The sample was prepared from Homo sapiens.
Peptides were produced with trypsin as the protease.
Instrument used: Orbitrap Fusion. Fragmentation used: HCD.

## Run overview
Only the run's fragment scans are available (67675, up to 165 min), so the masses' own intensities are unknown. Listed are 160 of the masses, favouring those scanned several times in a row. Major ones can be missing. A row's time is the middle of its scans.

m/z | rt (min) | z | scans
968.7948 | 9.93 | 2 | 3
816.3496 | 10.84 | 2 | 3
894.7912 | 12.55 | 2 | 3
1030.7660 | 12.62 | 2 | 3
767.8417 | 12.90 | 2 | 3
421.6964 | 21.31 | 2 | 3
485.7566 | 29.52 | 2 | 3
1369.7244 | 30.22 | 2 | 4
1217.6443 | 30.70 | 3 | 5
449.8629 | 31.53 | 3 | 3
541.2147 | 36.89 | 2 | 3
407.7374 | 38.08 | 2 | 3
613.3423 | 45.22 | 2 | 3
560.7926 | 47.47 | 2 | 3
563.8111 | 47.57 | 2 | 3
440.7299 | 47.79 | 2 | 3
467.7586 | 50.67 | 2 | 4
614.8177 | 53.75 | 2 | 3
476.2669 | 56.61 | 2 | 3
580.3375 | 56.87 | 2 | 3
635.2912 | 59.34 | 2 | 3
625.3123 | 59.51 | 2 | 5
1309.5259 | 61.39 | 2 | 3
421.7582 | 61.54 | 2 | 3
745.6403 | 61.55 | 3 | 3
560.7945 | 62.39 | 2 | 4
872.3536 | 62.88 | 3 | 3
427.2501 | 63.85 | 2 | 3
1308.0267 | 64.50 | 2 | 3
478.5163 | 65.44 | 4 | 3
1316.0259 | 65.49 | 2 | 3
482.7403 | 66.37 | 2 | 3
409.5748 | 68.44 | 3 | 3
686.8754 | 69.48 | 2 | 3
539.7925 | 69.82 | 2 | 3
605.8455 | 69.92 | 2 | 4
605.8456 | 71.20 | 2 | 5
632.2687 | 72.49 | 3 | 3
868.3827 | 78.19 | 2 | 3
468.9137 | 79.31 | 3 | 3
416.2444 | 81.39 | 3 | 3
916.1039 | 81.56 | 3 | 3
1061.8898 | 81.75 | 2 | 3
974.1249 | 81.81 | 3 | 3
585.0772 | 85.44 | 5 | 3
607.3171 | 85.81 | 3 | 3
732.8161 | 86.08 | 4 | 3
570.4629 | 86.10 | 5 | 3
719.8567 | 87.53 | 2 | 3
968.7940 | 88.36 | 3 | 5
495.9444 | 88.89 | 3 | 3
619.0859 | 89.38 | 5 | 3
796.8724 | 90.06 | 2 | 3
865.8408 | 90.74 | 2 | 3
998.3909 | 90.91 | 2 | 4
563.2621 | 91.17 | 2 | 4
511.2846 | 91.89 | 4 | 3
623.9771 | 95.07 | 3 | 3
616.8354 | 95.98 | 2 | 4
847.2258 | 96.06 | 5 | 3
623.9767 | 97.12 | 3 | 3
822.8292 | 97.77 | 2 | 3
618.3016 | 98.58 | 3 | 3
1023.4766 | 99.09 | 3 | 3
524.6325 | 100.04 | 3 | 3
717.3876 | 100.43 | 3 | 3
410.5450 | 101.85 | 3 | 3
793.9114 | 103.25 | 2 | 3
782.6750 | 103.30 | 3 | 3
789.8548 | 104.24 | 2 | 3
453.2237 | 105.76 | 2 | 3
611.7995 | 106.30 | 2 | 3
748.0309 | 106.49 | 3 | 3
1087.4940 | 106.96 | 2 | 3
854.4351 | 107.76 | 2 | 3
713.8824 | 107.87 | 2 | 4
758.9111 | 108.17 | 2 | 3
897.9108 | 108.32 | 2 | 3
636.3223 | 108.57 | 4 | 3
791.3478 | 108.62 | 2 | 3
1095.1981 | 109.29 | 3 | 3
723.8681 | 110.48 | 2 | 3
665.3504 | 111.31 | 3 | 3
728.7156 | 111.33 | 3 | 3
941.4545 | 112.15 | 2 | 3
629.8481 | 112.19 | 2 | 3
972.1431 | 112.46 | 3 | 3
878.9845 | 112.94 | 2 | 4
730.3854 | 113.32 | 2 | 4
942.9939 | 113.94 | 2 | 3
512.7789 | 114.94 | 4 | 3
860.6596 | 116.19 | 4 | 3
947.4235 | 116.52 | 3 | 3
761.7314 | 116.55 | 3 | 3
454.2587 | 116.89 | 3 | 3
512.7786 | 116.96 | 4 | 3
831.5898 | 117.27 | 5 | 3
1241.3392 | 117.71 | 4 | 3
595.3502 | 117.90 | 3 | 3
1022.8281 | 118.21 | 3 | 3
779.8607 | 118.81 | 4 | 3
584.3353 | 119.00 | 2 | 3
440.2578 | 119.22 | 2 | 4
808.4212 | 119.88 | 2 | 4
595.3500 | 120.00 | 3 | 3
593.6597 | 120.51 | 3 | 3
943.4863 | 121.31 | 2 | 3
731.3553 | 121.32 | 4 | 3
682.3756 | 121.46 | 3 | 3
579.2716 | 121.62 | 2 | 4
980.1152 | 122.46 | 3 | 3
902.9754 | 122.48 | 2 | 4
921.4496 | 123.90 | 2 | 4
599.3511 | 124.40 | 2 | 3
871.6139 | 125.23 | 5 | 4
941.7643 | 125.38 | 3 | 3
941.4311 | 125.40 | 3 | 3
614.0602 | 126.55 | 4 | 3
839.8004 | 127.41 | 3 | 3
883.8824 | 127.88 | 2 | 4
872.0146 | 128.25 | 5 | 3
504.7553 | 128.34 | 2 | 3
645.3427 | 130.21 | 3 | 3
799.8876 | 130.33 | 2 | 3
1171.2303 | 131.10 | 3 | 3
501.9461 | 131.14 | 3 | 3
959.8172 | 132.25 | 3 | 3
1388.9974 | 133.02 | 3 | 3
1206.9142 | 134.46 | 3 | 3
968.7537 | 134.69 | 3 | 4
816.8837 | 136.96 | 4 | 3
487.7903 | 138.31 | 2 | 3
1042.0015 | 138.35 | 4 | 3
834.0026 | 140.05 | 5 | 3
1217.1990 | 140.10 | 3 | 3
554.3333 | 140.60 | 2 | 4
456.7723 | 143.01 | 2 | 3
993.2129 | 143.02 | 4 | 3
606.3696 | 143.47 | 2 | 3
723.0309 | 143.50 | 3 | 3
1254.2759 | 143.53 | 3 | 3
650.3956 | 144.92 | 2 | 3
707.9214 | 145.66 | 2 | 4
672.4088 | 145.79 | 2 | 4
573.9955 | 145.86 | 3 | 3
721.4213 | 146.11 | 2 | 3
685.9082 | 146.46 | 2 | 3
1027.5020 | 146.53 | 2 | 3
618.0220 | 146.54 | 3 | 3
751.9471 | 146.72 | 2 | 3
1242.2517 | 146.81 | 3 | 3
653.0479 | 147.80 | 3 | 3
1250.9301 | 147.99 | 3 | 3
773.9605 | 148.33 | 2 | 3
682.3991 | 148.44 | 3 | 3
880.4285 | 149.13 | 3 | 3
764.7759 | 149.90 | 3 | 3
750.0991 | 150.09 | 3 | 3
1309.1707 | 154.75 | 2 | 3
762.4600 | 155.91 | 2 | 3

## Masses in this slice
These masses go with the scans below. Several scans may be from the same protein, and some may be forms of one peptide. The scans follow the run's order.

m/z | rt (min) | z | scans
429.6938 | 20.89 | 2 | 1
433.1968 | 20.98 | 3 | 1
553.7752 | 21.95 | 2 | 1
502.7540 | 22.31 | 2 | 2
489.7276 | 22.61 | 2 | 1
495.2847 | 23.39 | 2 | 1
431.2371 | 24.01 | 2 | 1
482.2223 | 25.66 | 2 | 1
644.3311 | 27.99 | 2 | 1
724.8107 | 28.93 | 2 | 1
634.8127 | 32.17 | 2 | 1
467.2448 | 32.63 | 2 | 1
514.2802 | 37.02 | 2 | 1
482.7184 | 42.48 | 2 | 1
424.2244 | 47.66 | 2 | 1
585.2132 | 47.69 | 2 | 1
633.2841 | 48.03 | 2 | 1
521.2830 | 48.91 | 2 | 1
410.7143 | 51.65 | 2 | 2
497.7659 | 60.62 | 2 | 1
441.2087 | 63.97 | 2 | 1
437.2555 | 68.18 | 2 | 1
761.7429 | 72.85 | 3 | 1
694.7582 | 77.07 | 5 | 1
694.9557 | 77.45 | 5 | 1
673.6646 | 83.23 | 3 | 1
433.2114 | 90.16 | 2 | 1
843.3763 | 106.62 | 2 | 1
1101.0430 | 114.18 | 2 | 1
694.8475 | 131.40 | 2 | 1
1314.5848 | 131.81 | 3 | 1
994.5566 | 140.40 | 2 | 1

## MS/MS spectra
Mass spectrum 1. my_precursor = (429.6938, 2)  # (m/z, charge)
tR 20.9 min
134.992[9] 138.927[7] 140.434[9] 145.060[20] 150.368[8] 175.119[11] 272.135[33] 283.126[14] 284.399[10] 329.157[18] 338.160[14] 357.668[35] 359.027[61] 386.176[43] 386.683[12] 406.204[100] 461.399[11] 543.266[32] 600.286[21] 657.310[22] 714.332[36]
Peptide candidates:
* SGGGGHGSSR - almost certain
Protein: ATP-dependent RNA helicase DDX3X (DDX3X, O00571)
Interpreted peaks: 175.119 is y(1) | 406.204 is y(4) | 543.266 is y(5) | 272.135 is y(5)²⁺ | 600.286 is y(6) | 657.310 is y(7) | 329.157 is y(7)²⁺ | 714.332 is y(8) | 357.668 is y(8)²⁺ | 386.176 is y(9)²⁺ | 145.060 is b(2)

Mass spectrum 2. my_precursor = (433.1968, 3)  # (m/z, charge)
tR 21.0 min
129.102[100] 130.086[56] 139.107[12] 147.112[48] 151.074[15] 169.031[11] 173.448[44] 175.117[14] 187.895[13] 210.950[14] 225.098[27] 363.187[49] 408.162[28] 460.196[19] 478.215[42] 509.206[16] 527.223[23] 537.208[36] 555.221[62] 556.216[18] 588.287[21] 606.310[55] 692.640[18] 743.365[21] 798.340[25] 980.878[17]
Peptide candidates:
* HSNSEHKDSEK - almost certain
Protein: DNA topoisomerase 1 (TOP1, P11387)
Interpreted peaks: 147.112 is y(1) | 363.187 is y(3) | 478.215 is y(4) | 606.310 is y(5) | 743.365 is y(6) | 225.098 is b(2) | 555.221 is b(5) | 129.102 is y(1)-H2O | 130.086 is y(1)-NH3 | 408.162 is b(4)-H2O | 537.208 is b(5)-H2O | 527.223 is a(5)

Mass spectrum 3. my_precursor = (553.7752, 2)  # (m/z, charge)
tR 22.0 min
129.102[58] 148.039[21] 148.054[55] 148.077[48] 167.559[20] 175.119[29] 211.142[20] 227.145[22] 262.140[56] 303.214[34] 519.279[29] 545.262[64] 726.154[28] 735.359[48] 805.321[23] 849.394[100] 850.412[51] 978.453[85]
Peptide candidates:
* KENSESEKR - almost certain
Protein: Peptidyl-prolyl cis-trans isomerase G (PPIG, Q13427)
Interpreted peaks: 175.119 is y(1) | 303.214 is y(2) | 519.279 is y(4) | 735.359 is y(6) | 849.394 is y(7) | 978.453 is y(8) | 545.262 is precursor-NH3²⁺

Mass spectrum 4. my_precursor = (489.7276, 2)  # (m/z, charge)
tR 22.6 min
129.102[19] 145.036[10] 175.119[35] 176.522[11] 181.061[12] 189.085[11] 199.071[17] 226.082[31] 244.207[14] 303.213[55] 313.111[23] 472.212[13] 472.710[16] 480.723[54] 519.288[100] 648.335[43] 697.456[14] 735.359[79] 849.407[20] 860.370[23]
Relative to scan 3, the neutral mass is about 128.10 Da lighter. The peaks in common include that scan's y(1), y(2), y(4), y(6) and y(7).
Peptide candidates:
* ENSESEKR - almost certain
Protein: Peptidyl-prolyl cis-trans isomerase G (PPIG, Q13427)
Interpreted peaks: 175.119 is y(1) | 303.213 is y(2) | 519.288 is y(4) | 648.335 is y(5) | 735.359 is y(6) | 849.407 is y(7) | 226.082 is b(2)-H2O | 313.111 is b(3)-H2O | 480.723 is precursor-H2O²⁺

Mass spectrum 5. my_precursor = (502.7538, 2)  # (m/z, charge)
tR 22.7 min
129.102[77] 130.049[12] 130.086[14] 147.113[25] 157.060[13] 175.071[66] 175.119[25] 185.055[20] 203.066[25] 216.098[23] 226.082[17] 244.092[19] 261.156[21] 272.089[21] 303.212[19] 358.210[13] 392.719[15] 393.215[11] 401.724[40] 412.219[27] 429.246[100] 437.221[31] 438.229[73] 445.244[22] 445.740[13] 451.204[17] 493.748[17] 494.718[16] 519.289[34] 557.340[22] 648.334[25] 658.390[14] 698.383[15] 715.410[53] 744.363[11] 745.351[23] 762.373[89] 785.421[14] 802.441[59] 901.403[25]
Peptide candidates:
* DSSGTKPANK - almost certain
Protein: Host cell factor 1 (HCFC1, P51610)
Interpreted peaks: 147.113 is y(1) | 261.156 is y(2) | 429.246 is y(4) | 557.340 is y(5) | 658.390 is y(6) | 715.410 is y(7) | 358.210 is y(7)²⁺ | 802.441 is y(8) | 401.724 is y(8)²⁺ | 445.244 is y(9)²⁺ | 203.066 is b(2) | 129.102 is y(1)-H2O | 130.086 is y(1)-NH3 | 412.219 is y(4)-NH3 | 698.383 is y(7)-NH3 | 785.421 is y(8)-NH3 | 392.719 is y(8)-H2O²⁺ | 393.215 is y(8)-NH3²⁺ | 185.055 is b(2)-H2O | 272.089 is b(3)-H2O | 175.071 is a(2) | 493.748 is precursor-H2O²⁺

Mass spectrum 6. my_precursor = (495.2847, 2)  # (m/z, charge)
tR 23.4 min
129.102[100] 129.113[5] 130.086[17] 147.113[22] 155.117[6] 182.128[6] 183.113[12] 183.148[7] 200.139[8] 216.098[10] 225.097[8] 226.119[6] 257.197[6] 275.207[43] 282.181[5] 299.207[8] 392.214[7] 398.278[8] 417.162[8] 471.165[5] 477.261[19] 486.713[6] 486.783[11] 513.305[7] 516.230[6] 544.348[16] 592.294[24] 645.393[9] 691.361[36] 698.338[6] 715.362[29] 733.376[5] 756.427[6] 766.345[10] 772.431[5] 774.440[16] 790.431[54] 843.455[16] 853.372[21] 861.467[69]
Peptide candidates:
* KAVVDSDKK - almost certain
Protein: Probable ATP-dependent RNA helicase DDX46 (DDX46, Q7L014)
Interpreted peaks: 147.113 is y(1) | 275.207 is y(2) | 477.261 is y(4) | 592.294 is y(5) | 691.361 is y(6) | 790.431 is y(7) | 861.467 is y(8) | 200.139 is b(2) | 299.207 is b(3) | 398.278 is b(4) | 513.305 is b(5) | 715.362 is b(7) | 843.455 is b(8) | 129.102 is y(1)-H2O | 130.086 is y(1)-NH3 | 257.197 is y(2)-H2O | 182.128 is b(2)-H2O | 183.113 is b(2)-NH3 | 282.181 is b(3)-NH3 | 698.338 is b(7)-NH3 | 417.162 is int(VDSD)
Apparently also in the isolation window: HSMDQTGSK, charge 2, m/z 495.72; its peaks: 225.097 is b(2) | 392.214 is y(4) | 471.165 is b(4) | 766.345 is y(7) | 853.372 is y(8)

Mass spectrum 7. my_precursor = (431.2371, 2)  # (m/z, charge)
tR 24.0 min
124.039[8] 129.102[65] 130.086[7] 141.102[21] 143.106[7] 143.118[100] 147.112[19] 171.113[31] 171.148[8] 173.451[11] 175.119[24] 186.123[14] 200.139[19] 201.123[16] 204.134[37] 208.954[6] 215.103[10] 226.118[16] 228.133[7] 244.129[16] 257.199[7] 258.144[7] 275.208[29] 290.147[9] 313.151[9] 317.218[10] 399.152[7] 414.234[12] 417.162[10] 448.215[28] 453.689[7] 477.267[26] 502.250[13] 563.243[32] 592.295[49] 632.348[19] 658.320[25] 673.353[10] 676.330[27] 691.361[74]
Compared with scan 6, this peptide measures about 128.10 Da lighter. Shared peaks include scan 6's y(1), y(2), y(4), y(5) and y(6). Moved by the same mass: scan 6's b(3) to 171.113 (b(2) here).
Peptide candidates:
* AVVDSDKK - almost certain
Protein: Probable ATP-dependent RNA helicase DDX46 (DDX46, Q7L014)
Interpreted peaks: 147.112 is y(1) | 275.208 is y(2) | 477.267 is y(4) | 592.295 is y(5) | 691.361 is y(6) | 171.113 is b(2) | 129.102 is y(1)-H2O | 130.086 is y(1)-NH3 | 257.199 is y(2)-H2O | 673.353 is y(6)-H2O | 143.118 is a(2) | 215.103 is int(VD) | 244.129 is int(DK) | 417.162 is int(VDSD)

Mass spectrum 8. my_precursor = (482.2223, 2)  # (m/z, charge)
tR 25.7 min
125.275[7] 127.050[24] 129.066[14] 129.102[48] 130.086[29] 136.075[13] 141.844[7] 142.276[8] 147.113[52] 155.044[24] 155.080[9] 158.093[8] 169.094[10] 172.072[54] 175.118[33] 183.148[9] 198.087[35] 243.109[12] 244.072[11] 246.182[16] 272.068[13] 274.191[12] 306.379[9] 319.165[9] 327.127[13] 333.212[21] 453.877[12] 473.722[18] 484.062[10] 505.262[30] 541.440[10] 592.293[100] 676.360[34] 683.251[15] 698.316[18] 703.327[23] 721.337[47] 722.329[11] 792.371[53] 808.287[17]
Peptide candidates:
* GNAESGDSVK - almost certain
Protein: SR-related and CTD-associated factor 4 (SCAF4, O95104)
Interpreted peaks: 147.113 is y(1) | 246.182 is y(2) | 333.212 is y(3) | 505.262 is y(5) | 592.293 is y(6) | 721.337 is y(7) | 792.371 is y(8) | 172.072 is b(2) | 243.109 is b(3) | 129.102 is y(1)-H2O | 130.086 is y(1)-NH3 | 703.327 is y(7)-H2O | 155.044 is b(2)-NH3

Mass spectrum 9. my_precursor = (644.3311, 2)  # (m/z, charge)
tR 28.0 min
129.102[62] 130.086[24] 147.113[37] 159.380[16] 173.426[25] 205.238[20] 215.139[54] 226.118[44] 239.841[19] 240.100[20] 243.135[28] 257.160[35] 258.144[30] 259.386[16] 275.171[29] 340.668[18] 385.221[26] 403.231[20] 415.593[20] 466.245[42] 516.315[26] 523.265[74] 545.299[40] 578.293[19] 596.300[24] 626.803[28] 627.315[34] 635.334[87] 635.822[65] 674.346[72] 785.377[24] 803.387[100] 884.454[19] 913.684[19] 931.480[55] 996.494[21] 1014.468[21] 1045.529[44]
Peptide candidates:
* ELNKEEAAQQK - almost certain
Protein: Protein MON2 homolog (MON2, Q7Z3U7)
Interpreted peaks: 147.113 is y(1) | 275.171 is y(2) | 403.231 is y(3) | 545.299 is y(5) | 674.346 is y(6) | 803.387 is y(7) | 931.480 is y(8) | 466.245 is y(8)²⁺ | 1045.529 is y(9) | 523.265 is y(9)²⁺ | 243.135 is b(2) | 129.102 is y(1)-H2O | 130.086 is y(1)-NH3 | 257.160 is y(2)-H2O | 258.144 is y(2)-NH3 | 385.221 is y(3)-H2O | 785.377 is y(7)-H2O | 596.300 is b(5)-H2O | 215.139 is a(2) | 635.334 is precursor-H2O²⁺ | 635.822 is precursor-NH3²⁺

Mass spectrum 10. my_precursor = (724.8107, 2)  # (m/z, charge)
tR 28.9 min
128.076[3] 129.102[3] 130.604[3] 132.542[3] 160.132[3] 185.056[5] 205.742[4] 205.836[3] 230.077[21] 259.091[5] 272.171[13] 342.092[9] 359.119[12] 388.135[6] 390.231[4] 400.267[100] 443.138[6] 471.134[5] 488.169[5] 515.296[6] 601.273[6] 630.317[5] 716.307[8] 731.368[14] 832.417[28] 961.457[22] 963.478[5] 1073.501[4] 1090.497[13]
Peptide candidates:
* DNEEETTDDPRK - almost certain
Protein: Cell division cycle 5-like protein (CDC5L, Q99459)
Interpreted peaks: 400.267 is y(3) | 515.296 is y(4) | 630.317 is y(5) | 731.368 is y(6) | 832.417 is y(7) | 961.457 is y(8) | 1090.497 is y(9) | 230.077 is b(2) | 359.119 is b(3) | 488.169 is b(4) | 129.102 is y(1)-H2O | 601.273 is y(10)-H2O²⁺ | 342.092 is b(3)-NH3 | 471.134 is b(4)-NH3 | 716.307 is precursor-NH3²⁺ | 259.091 is int(EE) | 388.135 is int(EEE)

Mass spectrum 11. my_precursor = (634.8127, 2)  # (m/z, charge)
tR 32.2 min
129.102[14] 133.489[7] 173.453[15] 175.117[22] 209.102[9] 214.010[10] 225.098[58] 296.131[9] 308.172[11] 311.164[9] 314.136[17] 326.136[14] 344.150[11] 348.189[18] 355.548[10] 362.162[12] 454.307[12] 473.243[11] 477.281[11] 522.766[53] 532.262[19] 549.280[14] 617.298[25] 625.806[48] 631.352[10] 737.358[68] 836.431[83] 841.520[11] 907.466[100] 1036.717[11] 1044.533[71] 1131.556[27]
Peptide candidates:
* HSHAVSTAAMTR - almost certain
Protein: Host cell factor 1 (HCFC1, P51610)
Interpreted peaks: 175.117 is y(1) | 549.280 is y(5) | 737.358 is y(7) | 836.431 is y(8) | 907.466 is y(9) | 1044.533 is y(10) | 522.766 is y(10)²⁺ | 1131.556 is y(11) | 225.098 is b(2) | 362.162 is b(3) | 532.262 is b(5) | 344.150 is b(3)-H2O | 625.806 is precursor-H2O²⁺ | 209.102 is int(HA) | 308.172 is int(HAV)

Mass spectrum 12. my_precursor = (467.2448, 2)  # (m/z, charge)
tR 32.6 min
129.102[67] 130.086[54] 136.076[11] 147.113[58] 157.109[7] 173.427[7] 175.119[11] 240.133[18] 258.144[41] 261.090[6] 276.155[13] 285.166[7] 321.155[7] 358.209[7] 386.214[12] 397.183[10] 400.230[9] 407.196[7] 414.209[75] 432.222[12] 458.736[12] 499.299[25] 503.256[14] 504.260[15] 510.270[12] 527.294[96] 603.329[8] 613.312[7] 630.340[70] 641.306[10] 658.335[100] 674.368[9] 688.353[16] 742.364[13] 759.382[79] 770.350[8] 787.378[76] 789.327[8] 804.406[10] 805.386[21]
Peptide candidates:
* RQELMEK - almost certain
Protein: A-kinase anchor protein 8 (AKAP8, O43823)
Interpreted peaks: 147.113 is y(1) | 276.155 is y(2) | 407.196 is y(3) | 285.166 is b(2) | 414.209 is b(3) | 527.294 is b(4) | 658.335 is b(5) | 787.378 is b(6) | 129.102 is y(1)-H2O | 130.086 is y(1)-NH3 | 258.144 is y(2)-H2O | 503.256 is y(4)-NH3 | 397.183 is b(3)-NH3 | 510.270 is b(4)-NH3 | 641.306 is b(5)-NH3 | 321.155 is b(5)-NH3²⁺ | 770.350 is b(6)-NH3 | 386.214 is a(3) | 499.299 is a(4) | 630.340 is a(5) | 759.382 is a(6) | 458.736 is precursor-NH3²⁺ | 261.090 is int(ME)

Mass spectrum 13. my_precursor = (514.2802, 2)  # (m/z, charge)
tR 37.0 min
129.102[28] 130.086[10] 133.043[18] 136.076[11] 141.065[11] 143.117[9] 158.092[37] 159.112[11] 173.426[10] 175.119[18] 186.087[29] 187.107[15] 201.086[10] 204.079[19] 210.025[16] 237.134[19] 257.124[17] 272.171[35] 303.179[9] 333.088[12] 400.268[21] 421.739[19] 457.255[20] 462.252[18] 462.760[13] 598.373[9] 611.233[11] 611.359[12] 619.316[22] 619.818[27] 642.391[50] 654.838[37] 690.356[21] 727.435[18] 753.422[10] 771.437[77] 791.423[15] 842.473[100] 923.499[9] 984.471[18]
Peptide candidates:
* NAAEELKPR - almost certain
Protein: mRNA export factor RAE1 (RAE1, P78406)
Interpreted peaks: 175.119 is y(1) | 272.171 is y(2) | 400.268 is y(3) | 642.391 is y(5) | 771.437 is y(6) | 842.473 is y(7) | 421.739 is y(7)²⁺ | 457.255 is y(8)²⁺ | 186.087 is b(2) | 257.124 is b(3) | 753.422 is y(6)-H2O | 158.092 is a(2) | 201.086 is int(AE)

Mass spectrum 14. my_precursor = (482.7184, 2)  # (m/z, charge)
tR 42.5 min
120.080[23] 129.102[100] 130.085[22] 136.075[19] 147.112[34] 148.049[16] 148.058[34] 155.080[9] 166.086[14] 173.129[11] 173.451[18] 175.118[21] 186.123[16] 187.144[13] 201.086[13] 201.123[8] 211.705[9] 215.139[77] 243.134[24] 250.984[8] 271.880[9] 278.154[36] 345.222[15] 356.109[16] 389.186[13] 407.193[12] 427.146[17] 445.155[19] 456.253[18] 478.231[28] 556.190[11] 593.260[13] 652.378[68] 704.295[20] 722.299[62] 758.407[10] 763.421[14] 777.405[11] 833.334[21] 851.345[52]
Peptide candidates:
* LEEDAEMK - almost certain
Protein: Lupus La protein (SSB, P05455)
Interpreted peaks: 147.112 is y(1) | 278.154 is y(2) | 407.193 is y(3) | 478.231 is y(4) | 593.260 is y(5) | 722.299 is y(6) | 851.345 is y(7) | 243.134 is b(2) | 129.102 is y(1)-H2O | 130.085 is y(1)-NH3 | 389.186 is y(3)-H2O | 704.295 is y(6)-H2O | 833.334 is y(7)-H2O | 215.139 is a(2) | 201.086 is int(AE) | 445.155 is int(EEDA)

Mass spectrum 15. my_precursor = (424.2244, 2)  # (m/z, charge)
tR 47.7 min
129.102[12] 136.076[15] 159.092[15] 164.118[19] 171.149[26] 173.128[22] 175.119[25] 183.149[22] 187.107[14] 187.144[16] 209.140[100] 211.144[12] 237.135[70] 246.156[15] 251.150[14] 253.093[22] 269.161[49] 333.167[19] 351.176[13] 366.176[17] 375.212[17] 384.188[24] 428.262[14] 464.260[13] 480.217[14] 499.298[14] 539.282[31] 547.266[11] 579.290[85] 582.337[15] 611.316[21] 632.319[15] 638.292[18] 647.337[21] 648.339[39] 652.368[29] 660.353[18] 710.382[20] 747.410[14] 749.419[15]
Peptide candidates:
* HVNIDHL - highly likely
Protein: Eukaryotic translation initiation factor 3 subunit H (EIF3H, O15372)
Interpreted peaks: 269.161 is y(2) | 384.188 is y(3) | 611.316 is y(5) | 710.382 is y(6) | 237.135 is b(2) | 351.176 is b(3) | 464.260 is b(4) | 579.290 is b(5) | 251.150 is y(2)-H2O | 366.176 is y(3)-H2O | 333.167 is b(3)-H2O | 209.140 is a(2) | 253.093 is int(DH) | 480.217 is int(NIDH)

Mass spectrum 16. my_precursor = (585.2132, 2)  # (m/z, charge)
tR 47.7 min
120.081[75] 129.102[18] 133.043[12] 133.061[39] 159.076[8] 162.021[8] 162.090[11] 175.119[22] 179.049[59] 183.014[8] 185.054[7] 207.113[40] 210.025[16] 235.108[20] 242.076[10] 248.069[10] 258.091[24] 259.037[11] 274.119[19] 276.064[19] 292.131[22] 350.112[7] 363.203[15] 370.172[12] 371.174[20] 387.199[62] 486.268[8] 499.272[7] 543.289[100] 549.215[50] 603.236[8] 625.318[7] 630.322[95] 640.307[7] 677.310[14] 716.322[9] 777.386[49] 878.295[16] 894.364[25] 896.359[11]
Peptide candidates:
* DC(cam)GC(cam)KPC(cam)IC(cam) - almost certain
Interpreted peaks: 179.049 is y(1) | 292.131 is y(2) | 549.215 is y(4) | 677.310 is y(5) | 894.364 is y(7) | 276.064 is b(2) | 878.295 is b(7) | 274.119 is y(2)-H2O | 248.069 is a(2) | 371.174 is int(PC(cam)I) | 499.272 is int(KPC(cam)I) | 133.043 is immonium C(cam)

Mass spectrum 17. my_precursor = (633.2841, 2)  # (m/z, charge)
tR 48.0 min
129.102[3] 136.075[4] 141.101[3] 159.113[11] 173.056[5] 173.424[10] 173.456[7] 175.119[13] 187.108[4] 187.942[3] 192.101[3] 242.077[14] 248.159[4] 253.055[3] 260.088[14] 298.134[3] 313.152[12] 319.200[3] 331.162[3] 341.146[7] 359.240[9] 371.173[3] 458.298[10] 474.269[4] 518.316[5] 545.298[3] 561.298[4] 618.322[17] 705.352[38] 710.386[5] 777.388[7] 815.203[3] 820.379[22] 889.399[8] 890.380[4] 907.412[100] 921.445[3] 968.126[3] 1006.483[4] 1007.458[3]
Peptide candidates:
* GDSVSDSGSDALR - almost certain
Protein: Programmed cell death protein 4 (PDCD4, Q53EL6)
Interpreted peaks: 175.119 is y(1) | 359.240 is y(3) | 474.269 is y(4) | 561.298 is y(5) | 618.322 is y(6) | 705.352 is y(7) | 820.379 is y(8) | 907.412 is y(9) | 1006.483 is y(10) | 173.056 is b(2) | 260.088 is b(3) | 889.399 is y(9)-H2O | 890.380 is y(9)-NH3 | 242.077 is b(3)-H2O | 341.146 is b(4)-H2O | 159.113 is int(SV-CO) | 187.108 is int(SV)

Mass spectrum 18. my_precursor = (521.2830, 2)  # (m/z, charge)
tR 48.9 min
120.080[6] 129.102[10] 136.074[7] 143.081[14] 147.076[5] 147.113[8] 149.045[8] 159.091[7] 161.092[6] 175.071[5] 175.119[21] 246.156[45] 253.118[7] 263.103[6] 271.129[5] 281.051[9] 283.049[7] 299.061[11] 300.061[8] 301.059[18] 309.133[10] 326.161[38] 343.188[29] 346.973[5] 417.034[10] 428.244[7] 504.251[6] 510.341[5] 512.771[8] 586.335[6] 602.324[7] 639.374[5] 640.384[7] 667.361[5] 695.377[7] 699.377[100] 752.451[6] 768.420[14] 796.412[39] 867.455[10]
Peptide candidates:
* WRPGGIEAR - almost certain
Protein: Thyroid transcription factor 1-associated protein 26 (CCDC59, Q9P031)
Interpreted peaks: 175.119 is y(1) | 246.156 is y(2) | 602.324 is y(6) | 699.377 is y(7) | 428.244 is y(8)²⁺ | 343.188 is b(2) | 667.361 is b(6) | 796.412 is b(7) | 867.455 is b(8) | 326.161 is b(2)-NH3 | 639.374 is a(6) | 768.420 is a(7) | 512.771 is precursor-NH3²⁺ | 159.091 is immonium W

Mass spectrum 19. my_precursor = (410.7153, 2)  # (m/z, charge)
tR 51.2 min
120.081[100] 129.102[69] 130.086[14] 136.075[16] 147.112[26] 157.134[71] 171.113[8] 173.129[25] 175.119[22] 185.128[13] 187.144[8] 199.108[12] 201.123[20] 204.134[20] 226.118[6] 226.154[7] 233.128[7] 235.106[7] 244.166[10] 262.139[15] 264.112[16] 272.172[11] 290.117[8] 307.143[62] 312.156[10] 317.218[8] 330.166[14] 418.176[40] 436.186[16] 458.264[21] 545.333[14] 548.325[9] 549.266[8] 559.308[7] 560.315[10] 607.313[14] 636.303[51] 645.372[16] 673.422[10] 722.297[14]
Peptide candidates:
* ALSLEC(cam)K - almost certain
Protein: Protein MON2 homolog (MON2, Q7Z3U7)
Interpreted peaks: 147.112 is y(1) | 307.143 is y(2) | 436.186 is y(3) | 549.266 is y(4) | 636.303 is y(5) | 185.128 is b(2) | 129.102 is y(1)-H2O | 130.086 is y(1)-NH3 | 290.117 is y(2)-NH3 | 418.176 is y(3)-H2O | 157.134 is a(2) | 244.166 is a(3) | 312.156 is int(SLE-H2O) | 330.166 is int(SLE)

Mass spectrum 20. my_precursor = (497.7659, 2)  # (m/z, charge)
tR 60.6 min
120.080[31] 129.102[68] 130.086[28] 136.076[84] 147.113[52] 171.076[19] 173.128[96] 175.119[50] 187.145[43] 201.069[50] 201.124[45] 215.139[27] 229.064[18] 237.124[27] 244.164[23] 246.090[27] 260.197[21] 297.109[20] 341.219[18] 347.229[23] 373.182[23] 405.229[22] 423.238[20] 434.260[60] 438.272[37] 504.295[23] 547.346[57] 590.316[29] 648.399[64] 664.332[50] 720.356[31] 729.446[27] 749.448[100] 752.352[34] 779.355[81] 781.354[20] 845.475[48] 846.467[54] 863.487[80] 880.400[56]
Peptide candidates:
* MNTTLSSLK - almost certain
Protein: Cytosolic phospholipase A2 (PLA2G4A, P47712)
Interpreted peaks: 147.113 is y(1) | 260.197 is y(2) | 347.229 is y(3) | 434.260 is y(4) | 547.346 is y(5) | 648.399 is y(6) | 749.448 is y(7) | 863.487 is y(8) | 246.090 is b(2) | 129.102 is y(1)-H2O | 130.086 is y(1)-NH3 | 845.475 is y(8)-H2O | 846.467 is y(8)-NH3 | 423.238 is y(8)-H2O²⁺ | 229.064 is b(2)-NH3
Apparently also in the isolation window: LTDC(cam)VVMR, charge 2, m/z 497.25; its peaks: 175.119 is y(1) | 215.139 is b(2) | 405.229 is y(3) | 504.295 is y(4) | 664.332 is y(5) | 779.355 is y(6) | 880.400 is y(7)

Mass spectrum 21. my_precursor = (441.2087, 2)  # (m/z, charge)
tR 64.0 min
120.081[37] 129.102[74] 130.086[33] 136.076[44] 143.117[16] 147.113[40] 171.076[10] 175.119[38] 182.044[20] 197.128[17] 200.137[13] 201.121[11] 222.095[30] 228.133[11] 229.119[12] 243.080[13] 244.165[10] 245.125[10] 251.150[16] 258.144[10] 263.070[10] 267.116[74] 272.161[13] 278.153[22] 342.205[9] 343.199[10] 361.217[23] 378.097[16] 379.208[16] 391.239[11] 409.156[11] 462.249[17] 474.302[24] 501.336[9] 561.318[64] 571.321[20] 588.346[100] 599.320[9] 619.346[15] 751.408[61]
Peptide candidates:
* DM(ox)DIIMK - highly likely
Protein: Serine/threonine-protein kinase RIO1 (RIOK1, Q9BRS2)
Interpreted peaks: 147.113 is y(1) | 278.153 is y(2) | 391.239 is y(3) | 619.346 is y(5) | 263.070 is b(2) | 378.097 is b(3) | 129.102 is y(1)-H2O | 130.086 is y(1)-NH3

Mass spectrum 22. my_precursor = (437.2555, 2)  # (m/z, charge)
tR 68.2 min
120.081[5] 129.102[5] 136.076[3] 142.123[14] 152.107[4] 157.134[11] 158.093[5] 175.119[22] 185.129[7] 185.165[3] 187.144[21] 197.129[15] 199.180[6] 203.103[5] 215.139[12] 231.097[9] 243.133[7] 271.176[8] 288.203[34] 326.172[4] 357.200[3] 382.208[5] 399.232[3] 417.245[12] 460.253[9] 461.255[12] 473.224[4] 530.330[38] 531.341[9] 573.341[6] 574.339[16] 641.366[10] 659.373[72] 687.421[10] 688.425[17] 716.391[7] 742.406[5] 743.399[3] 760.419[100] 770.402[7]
Peptide candidates:
* ITEIELR - almost certain
Protein: Cleavage and polyadenylation specificity factor subunit 2 (CPSF2, Q9P2I0)
Interpreted peaks: 175.119 is y(1) | 288.203 is y(2) | 417.245 is y(3) | 530.330 is y(4) | 659.373 is y(5) | 760.419 is y(6) | 215.139 is b(2) | 158.093 is y(1)-NH3 | 271.176 is y(2)-NH3 | 399.232 is y(3)-H2O | 641.366 is y(5)-H2O | 742.406 is y(6)-H2O | 743.399 is y(6)-NH3 | 197.129 is b(2)-H2O | 326.172 is b(3)-H2O | 187.144 is a(2) | 203.103 is int(TE-CO) | 231.097 is int(TE) | 243.133 is int(EI) | 473.224 is int(TEIE)

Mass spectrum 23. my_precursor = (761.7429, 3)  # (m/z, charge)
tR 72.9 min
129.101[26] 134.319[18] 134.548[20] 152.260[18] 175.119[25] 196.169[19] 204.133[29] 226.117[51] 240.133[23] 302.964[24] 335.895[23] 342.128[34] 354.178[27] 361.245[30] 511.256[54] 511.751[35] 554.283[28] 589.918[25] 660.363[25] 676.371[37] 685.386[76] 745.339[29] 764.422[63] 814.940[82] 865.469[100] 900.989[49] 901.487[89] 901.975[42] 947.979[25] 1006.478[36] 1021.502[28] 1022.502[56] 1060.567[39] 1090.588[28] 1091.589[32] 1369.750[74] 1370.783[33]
Peptide candidates:
* VTGPQATTGTPLVTMR(me)PASQAGK - less likely
Protein: Host cell factor 1 (HCFC1, P51610), if the peptide is right
Interpreted peaks: 204.133 is y(2) | 1060.567 is y(10) | 1369.750 is y(13) | 685.386 is y(13)²⁺ | 764.422 is y(15)²⁺ | 814.940 is y(16)²⁺ | 865.469 is y(17)²⁺ | 900.989 is y(18)²⁺ | 554.283 is b(6) | 129.101 is y(1)-H2O | 676.371 is y(13)-H2O²⁺ | 240.133 is b(3)-H2O | 226.117 is int(PQ) | 354.178 is int(GPQA) | 901.487 is y(18)²⁺ isotope

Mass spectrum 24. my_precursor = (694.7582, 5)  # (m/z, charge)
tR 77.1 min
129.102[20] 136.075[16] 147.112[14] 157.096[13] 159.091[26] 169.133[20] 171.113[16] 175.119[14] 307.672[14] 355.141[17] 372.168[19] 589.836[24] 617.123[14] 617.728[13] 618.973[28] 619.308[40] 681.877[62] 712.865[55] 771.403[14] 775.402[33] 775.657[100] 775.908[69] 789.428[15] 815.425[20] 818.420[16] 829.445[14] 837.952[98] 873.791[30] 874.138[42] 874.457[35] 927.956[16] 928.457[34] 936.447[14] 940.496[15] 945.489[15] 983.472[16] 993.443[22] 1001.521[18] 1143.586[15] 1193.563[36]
Peptide candidates:
* WGQPPSPTPVPRPPDADPNTPSPKPLEGRPER - highly likely
Protein: Chromodomain-helicase-DNA-binding protein 4 (CHD4, Q14839)
Interpreted peaks: 175.119 is y(1) | 307.672 is y(5)²⁺ | 589.836 is y(10)²⁺ | 681.877 is y(12)²⁺ | 789.428 is y(14)²⁺ | 837.952 is y(15)²⁺ | 873.791 is y(24)³⁺ | 372.168 is b(3) | 829.445 is y(15)-NH3²⁺ | 355.141 is b(3)-NH3 | 159.091 is immonium W

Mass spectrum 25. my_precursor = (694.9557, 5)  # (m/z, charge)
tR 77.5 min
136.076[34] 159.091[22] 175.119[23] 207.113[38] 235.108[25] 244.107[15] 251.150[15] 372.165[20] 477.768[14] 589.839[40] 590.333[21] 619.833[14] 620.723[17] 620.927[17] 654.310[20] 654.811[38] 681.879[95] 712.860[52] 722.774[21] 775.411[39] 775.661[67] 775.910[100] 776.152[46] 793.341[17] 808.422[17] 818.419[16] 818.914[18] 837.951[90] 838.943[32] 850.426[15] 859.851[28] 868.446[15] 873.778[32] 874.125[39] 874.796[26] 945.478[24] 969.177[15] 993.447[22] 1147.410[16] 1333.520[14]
Peptide candidates:
* WGQPPSPTPVPRPPDADPNTPSPKPLEGRPER isolated at M+1 - less likely
* WGQPPSPTPVPR(cit)PPDADPNTPSPKPLEGRPER - less likely
Protein: Chromodomain-helicase-DNA-binding protein 4 (CHD4, Q14839), if the peptide is right
Interpreted peaks for the first candidate: 175.119 is y(1) | 589.839 is y(10)²⁺ | 681.879 is y(12)²⁺ | 837.951 is y(15)²⁺ | 808.422 is y(22)³⁺ | 873.778 is y(24)³⁺ | 244.107 is b(2) | 372.165 is b(3) | 159.091 is immonium W

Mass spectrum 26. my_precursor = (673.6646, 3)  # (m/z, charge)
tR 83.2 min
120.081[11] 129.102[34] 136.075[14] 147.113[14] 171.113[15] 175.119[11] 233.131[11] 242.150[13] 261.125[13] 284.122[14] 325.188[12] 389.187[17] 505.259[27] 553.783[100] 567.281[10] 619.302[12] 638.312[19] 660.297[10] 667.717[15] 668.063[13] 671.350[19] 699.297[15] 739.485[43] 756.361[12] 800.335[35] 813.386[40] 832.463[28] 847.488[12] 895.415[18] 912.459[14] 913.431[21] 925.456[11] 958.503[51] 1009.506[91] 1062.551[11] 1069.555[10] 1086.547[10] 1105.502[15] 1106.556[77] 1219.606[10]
Peptide candidates:
* TPADGGSVDLPPVGHDELSR - highly likely
Protein: Zinc finger and BTB domain-containing protein 10 (ZBTB10, Q96DT7)
Interpreted peaks: 175.119 is y(1) | 619.302 is y(5) | 756.361 is y(6) | 813.386 is y(7) | 912.459 is y(8) | 1009.506 is y(9) | 505.259 is y(9)²⁺ | 1106.556 is y(10) | 553.783 is y(10)²⁺ | 800.335 is b(9) | 913.431 is b(10) | 895.415 is b(10)-H2O | 171.113 is a(2) | 242.150 is a(3) | 284.122 is int(PAD)

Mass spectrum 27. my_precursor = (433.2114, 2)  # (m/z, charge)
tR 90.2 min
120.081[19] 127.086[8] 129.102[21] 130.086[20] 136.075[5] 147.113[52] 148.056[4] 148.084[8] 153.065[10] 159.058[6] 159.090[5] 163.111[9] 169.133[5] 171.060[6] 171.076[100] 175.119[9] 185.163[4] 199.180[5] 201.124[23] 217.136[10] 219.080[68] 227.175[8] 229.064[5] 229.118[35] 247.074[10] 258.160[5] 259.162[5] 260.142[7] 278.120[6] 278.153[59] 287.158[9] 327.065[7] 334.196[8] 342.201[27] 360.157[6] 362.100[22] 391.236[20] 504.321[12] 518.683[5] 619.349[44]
Against scan 21, the neutral mass is about 15.99 Da lighter. Recurring here: that scan's y(1), y(2), y(3) and y(5). Shifted by that mass: scan 21's b(2) to 247.074, b(3) to 362.100.
Peptide candidates:
* DMDIIMK - almost certain
Protein: Serine/threonine-protein kinase RIO1 (RIOK1, Q9BRS2)
Interpreted peaks: 147.113 is y(1) | 278.153 is y(2) | 391.236 is y(3) | 504.321 is y(4) | 619.349 is y(5) | 247.074 is b(2) | 362.100 is b(3) | 129.102 is y(1)-H2O | 130.086 is y(1)-NH3 | 260.142 is y(2)-H2O | 229.064 is b(2)-H2O | 219.080 is a(2) | 199.180 is int(II-CO) | 201.124 is int(DI-CO) | 227.175 is int(II) | 229.118 is int(DI) | 342.201 is int(DII) | 360.157 is int(MDI)

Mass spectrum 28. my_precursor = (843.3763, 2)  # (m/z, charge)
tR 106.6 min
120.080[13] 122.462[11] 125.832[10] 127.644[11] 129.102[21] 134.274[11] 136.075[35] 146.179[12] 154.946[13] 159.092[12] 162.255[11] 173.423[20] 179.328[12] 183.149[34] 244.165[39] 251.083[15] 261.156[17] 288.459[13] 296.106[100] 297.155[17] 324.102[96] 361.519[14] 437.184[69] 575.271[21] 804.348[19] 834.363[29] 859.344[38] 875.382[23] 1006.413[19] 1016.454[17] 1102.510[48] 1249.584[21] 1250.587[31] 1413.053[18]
Peptide candidates:
* C(cam)YLFGGLANDSEDPK - almost certain
Protein: Host cell factor 1 (HCFC1, P51610)
Interpreted peaks: 244.165 is y(2) | 575.271 is y(5) | 804.348 is y(7) | 875.382 is y(8) | 1102.510 is y(11) | 1249.584 is y(12) | 324.102 is b(2) | 437.184 is b(3) | 129.102 is y(1)-H2O | 296.106 is a(2) | 834.363 is precursor-H2O²⁺ | 120.080 is immonium F | 136.075 is immonium Y | 1250.587 is y(12) isotope

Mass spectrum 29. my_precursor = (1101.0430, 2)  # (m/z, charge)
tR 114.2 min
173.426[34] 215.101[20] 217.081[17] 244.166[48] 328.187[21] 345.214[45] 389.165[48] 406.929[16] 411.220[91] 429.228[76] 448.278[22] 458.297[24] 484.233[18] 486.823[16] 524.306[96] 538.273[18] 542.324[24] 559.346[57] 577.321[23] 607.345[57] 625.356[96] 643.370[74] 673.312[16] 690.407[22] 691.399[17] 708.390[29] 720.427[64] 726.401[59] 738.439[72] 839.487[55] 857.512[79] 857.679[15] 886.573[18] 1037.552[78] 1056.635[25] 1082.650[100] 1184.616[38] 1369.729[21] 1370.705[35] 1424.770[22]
Peptide candidates: no confident match

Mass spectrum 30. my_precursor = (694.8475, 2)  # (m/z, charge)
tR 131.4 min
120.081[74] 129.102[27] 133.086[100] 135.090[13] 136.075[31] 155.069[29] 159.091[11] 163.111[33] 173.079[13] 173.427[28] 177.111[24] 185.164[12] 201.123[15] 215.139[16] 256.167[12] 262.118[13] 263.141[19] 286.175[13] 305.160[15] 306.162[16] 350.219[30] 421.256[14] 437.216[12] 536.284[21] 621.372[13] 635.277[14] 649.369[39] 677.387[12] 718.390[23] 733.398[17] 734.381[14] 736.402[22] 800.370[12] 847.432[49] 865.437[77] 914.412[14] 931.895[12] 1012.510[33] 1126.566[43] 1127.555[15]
Peptide candidates:
* LVHADLSEFNML - almost certain
Protein: Serine/threonine-protein kinase RIO1 (RIOK1, Q9BRS2)
Interpreted peaks: 263.141 is y(2) | 350.219 is b(3) | 421.256 is b(4) | 536.284 is b(5) | 649.369 is b(6) | 736.402 is b(7) | 865.437 is b(8) | 1012.510 is b(9) | 1126.566 is b(10) | 635.277 is y(5)-H2O | 718.390 is b(7)-H2O | 847.432 is b(8)-H2O | 185.164 is a(2) | 621.372 is a(6) | 201.123 is int(LS) | 262.118 is int(FN) | 437.216 is int(HADL) | 120.081 is immonium F

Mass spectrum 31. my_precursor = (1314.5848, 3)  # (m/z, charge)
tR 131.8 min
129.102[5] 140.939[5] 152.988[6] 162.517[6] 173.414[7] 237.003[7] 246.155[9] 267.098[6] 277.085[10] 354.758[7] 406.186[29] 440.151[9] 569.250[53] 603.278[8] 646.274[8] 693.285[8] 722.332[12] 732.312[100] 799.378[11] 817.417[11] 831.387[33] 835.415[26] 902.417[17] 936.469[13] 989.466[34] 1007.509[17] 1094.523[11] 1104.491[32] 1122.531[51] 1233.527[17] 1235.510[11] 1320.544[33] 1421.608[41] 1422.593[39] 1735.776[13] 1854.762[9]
Peptide candidates: unidentified

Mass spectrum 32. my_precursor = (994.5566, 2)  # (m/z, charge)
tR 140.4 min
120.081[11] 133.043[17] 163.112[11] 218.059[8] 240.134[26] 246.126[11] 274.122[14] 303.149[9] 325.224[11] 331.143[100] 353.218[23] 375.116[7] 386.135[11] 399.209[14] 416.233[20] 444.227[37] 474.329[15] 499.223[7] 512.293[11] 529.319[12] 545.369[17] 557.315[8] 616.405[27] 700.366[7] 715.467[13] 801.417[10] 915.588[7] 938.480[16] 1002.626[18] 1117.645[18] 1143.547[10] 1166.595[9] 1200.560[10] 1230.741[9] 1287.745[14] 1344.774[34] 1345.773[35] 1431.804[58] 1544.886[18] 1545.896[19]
Peptide candidates:
* IGC(cam)LLSGGLDSSLVAATLLK - almost certain
Protein: Asparagine synthetase [glutamine-hydrolyzing] (ASNS, P08243)
Interpreted peaks: 474.329 is y(4) | 545.369 is y(5) | 616.405 is y(6) | 715.467 is y(7) | 915.588 is y(9) | 1002.626 is y(10) | 1117.645 is y(11) | 1230.741 is y(12) | 1287.745 is y(13) | 1344.774 is y(14) | 1431.804 is y(15) | 1544.886 is y(16) | 331.143 is b(3) | 444.227 is b(4) | 557.315 is b(5) | 303.149 is a(3) | 416.233 is a(4) | 529.319 is a(5) | 218.059 is int(GC(cam)) | 246.126 is int(C(cam)L-CO) | 274.122 is int(C(cam)L) | 133.043 is immonium C(cam) | 1345.773 is y(14) isotope | 1545.896 is y(16) isotope

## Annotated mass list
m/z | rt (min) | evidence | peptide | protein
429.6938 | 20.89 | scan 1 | SGGGGHGSSR | DDX3X
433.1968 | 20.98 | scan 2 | HSNSEHKDSEK | TOP1
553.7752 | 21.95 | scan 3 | KENSESEKR | PPIG
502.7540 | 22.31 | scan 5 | DSSGTKPANK | HCFC1
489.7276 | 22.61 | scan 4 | ENSESEKR | PPIG
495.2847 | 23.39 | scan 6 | KAVVDSDKK | DDX46
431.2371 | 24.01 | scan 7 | AVVDSDKK | DDX46
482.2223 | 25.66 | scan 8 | GNAESGDSVK | SCAF4
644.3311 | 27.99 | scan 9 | ELNKEEAAQQK | MON2
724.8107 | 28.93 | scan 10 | DNEEETTDDPRK | CDC5L
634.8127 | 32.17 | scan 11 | HSHAVSTAAMTR | HCFC1
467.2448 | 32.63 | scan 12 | RQELMEK | AKAP8
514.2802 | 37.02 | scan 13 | NAAEELKPR | RAE1
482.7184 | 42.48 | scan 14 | LEEDAEMK | SSB
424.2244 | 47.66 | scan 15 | HVNIDHL | EIF3H
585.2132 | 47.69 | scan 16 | DC(cam)GC(cam)KPC(cam)IC(cam) | -
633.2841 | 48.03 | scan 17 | GDSVSDSGSDALR | PDCD4
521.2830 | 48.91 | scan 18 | WRPGGIEAR | CCDC59
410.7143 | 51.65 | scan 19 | ALSLEC(cam)K | MON2
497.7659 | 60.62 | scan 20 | MNTTLSSLK | PLA2G4A
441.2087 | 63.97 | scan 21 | DM(ox)DIIMK | RIOK1
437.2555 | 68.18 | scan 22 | ITEIELR | CPSF2
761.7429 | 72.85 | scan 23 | VTGPQATTGTPLVTMR(me)PASQAGK (only a guess) | HCFC1, if the peptide is right
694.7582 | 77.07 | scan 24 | WGQPPSPTPVPRPPDADPNTPSPKPLEGRPER | CHD4
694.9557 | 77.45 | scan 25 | WGQPPSPTPVPRPPDADPNTPSPKPLEGRPER isolated at M+1 (only a guess) | CHD4, if the peptide is right
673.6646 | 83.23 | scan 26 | TPADGGSVDLPPVGHDELSR | ZBTB10
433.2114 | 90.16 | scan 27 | DMDIIMK | RIOK1
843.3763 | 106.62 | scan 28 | C(cam)YLFGGLANDSEDPK | HCFC1
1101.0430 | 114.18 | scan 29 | not assigned | -
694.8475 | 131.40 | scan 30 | LVHADLSEFNML | RIOK1
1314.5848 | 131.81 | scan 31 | not assigned | -
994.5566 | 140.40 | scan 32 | IGC(cam)LLSGGLDSSLVAATLLK | ASNS

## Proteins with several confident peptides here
- Scans 3 and 4: 2 peptides of Peptidyl-prolyl cis-trans isomerase G (PPIG, Q13427). These scans cover residues 655-663 of its 754 residues.
- Scans 5, 11 and 28: 3 peptides of Host cell factor 1 (HCFC1, P51610). These scans cover residues 149-163, 1233-1244 and 2006-2015 of its 2035 residues. Scan 23 may belong here too.
- Scans 6 and 7: 2 peptides of Probable ATP-dependent RNA helicase DDX46 (DDX46, Q7L014). These scans cover residues 272-280 of its 1031 residues.
- Scans 9 and 19: 2 peptides of Protein MON2 homolog (MON2, Q7Z3U7). These scans cover residues 23-29 and 989-999 of its 1717 residues.
- Scans 21, 27 and 30: 2 peptides of Serine/threonine-protein kinase RIO1 (RIOK1, Q9BRS2). These scans cover residues 320-331 and 443-449 of its 568 residues.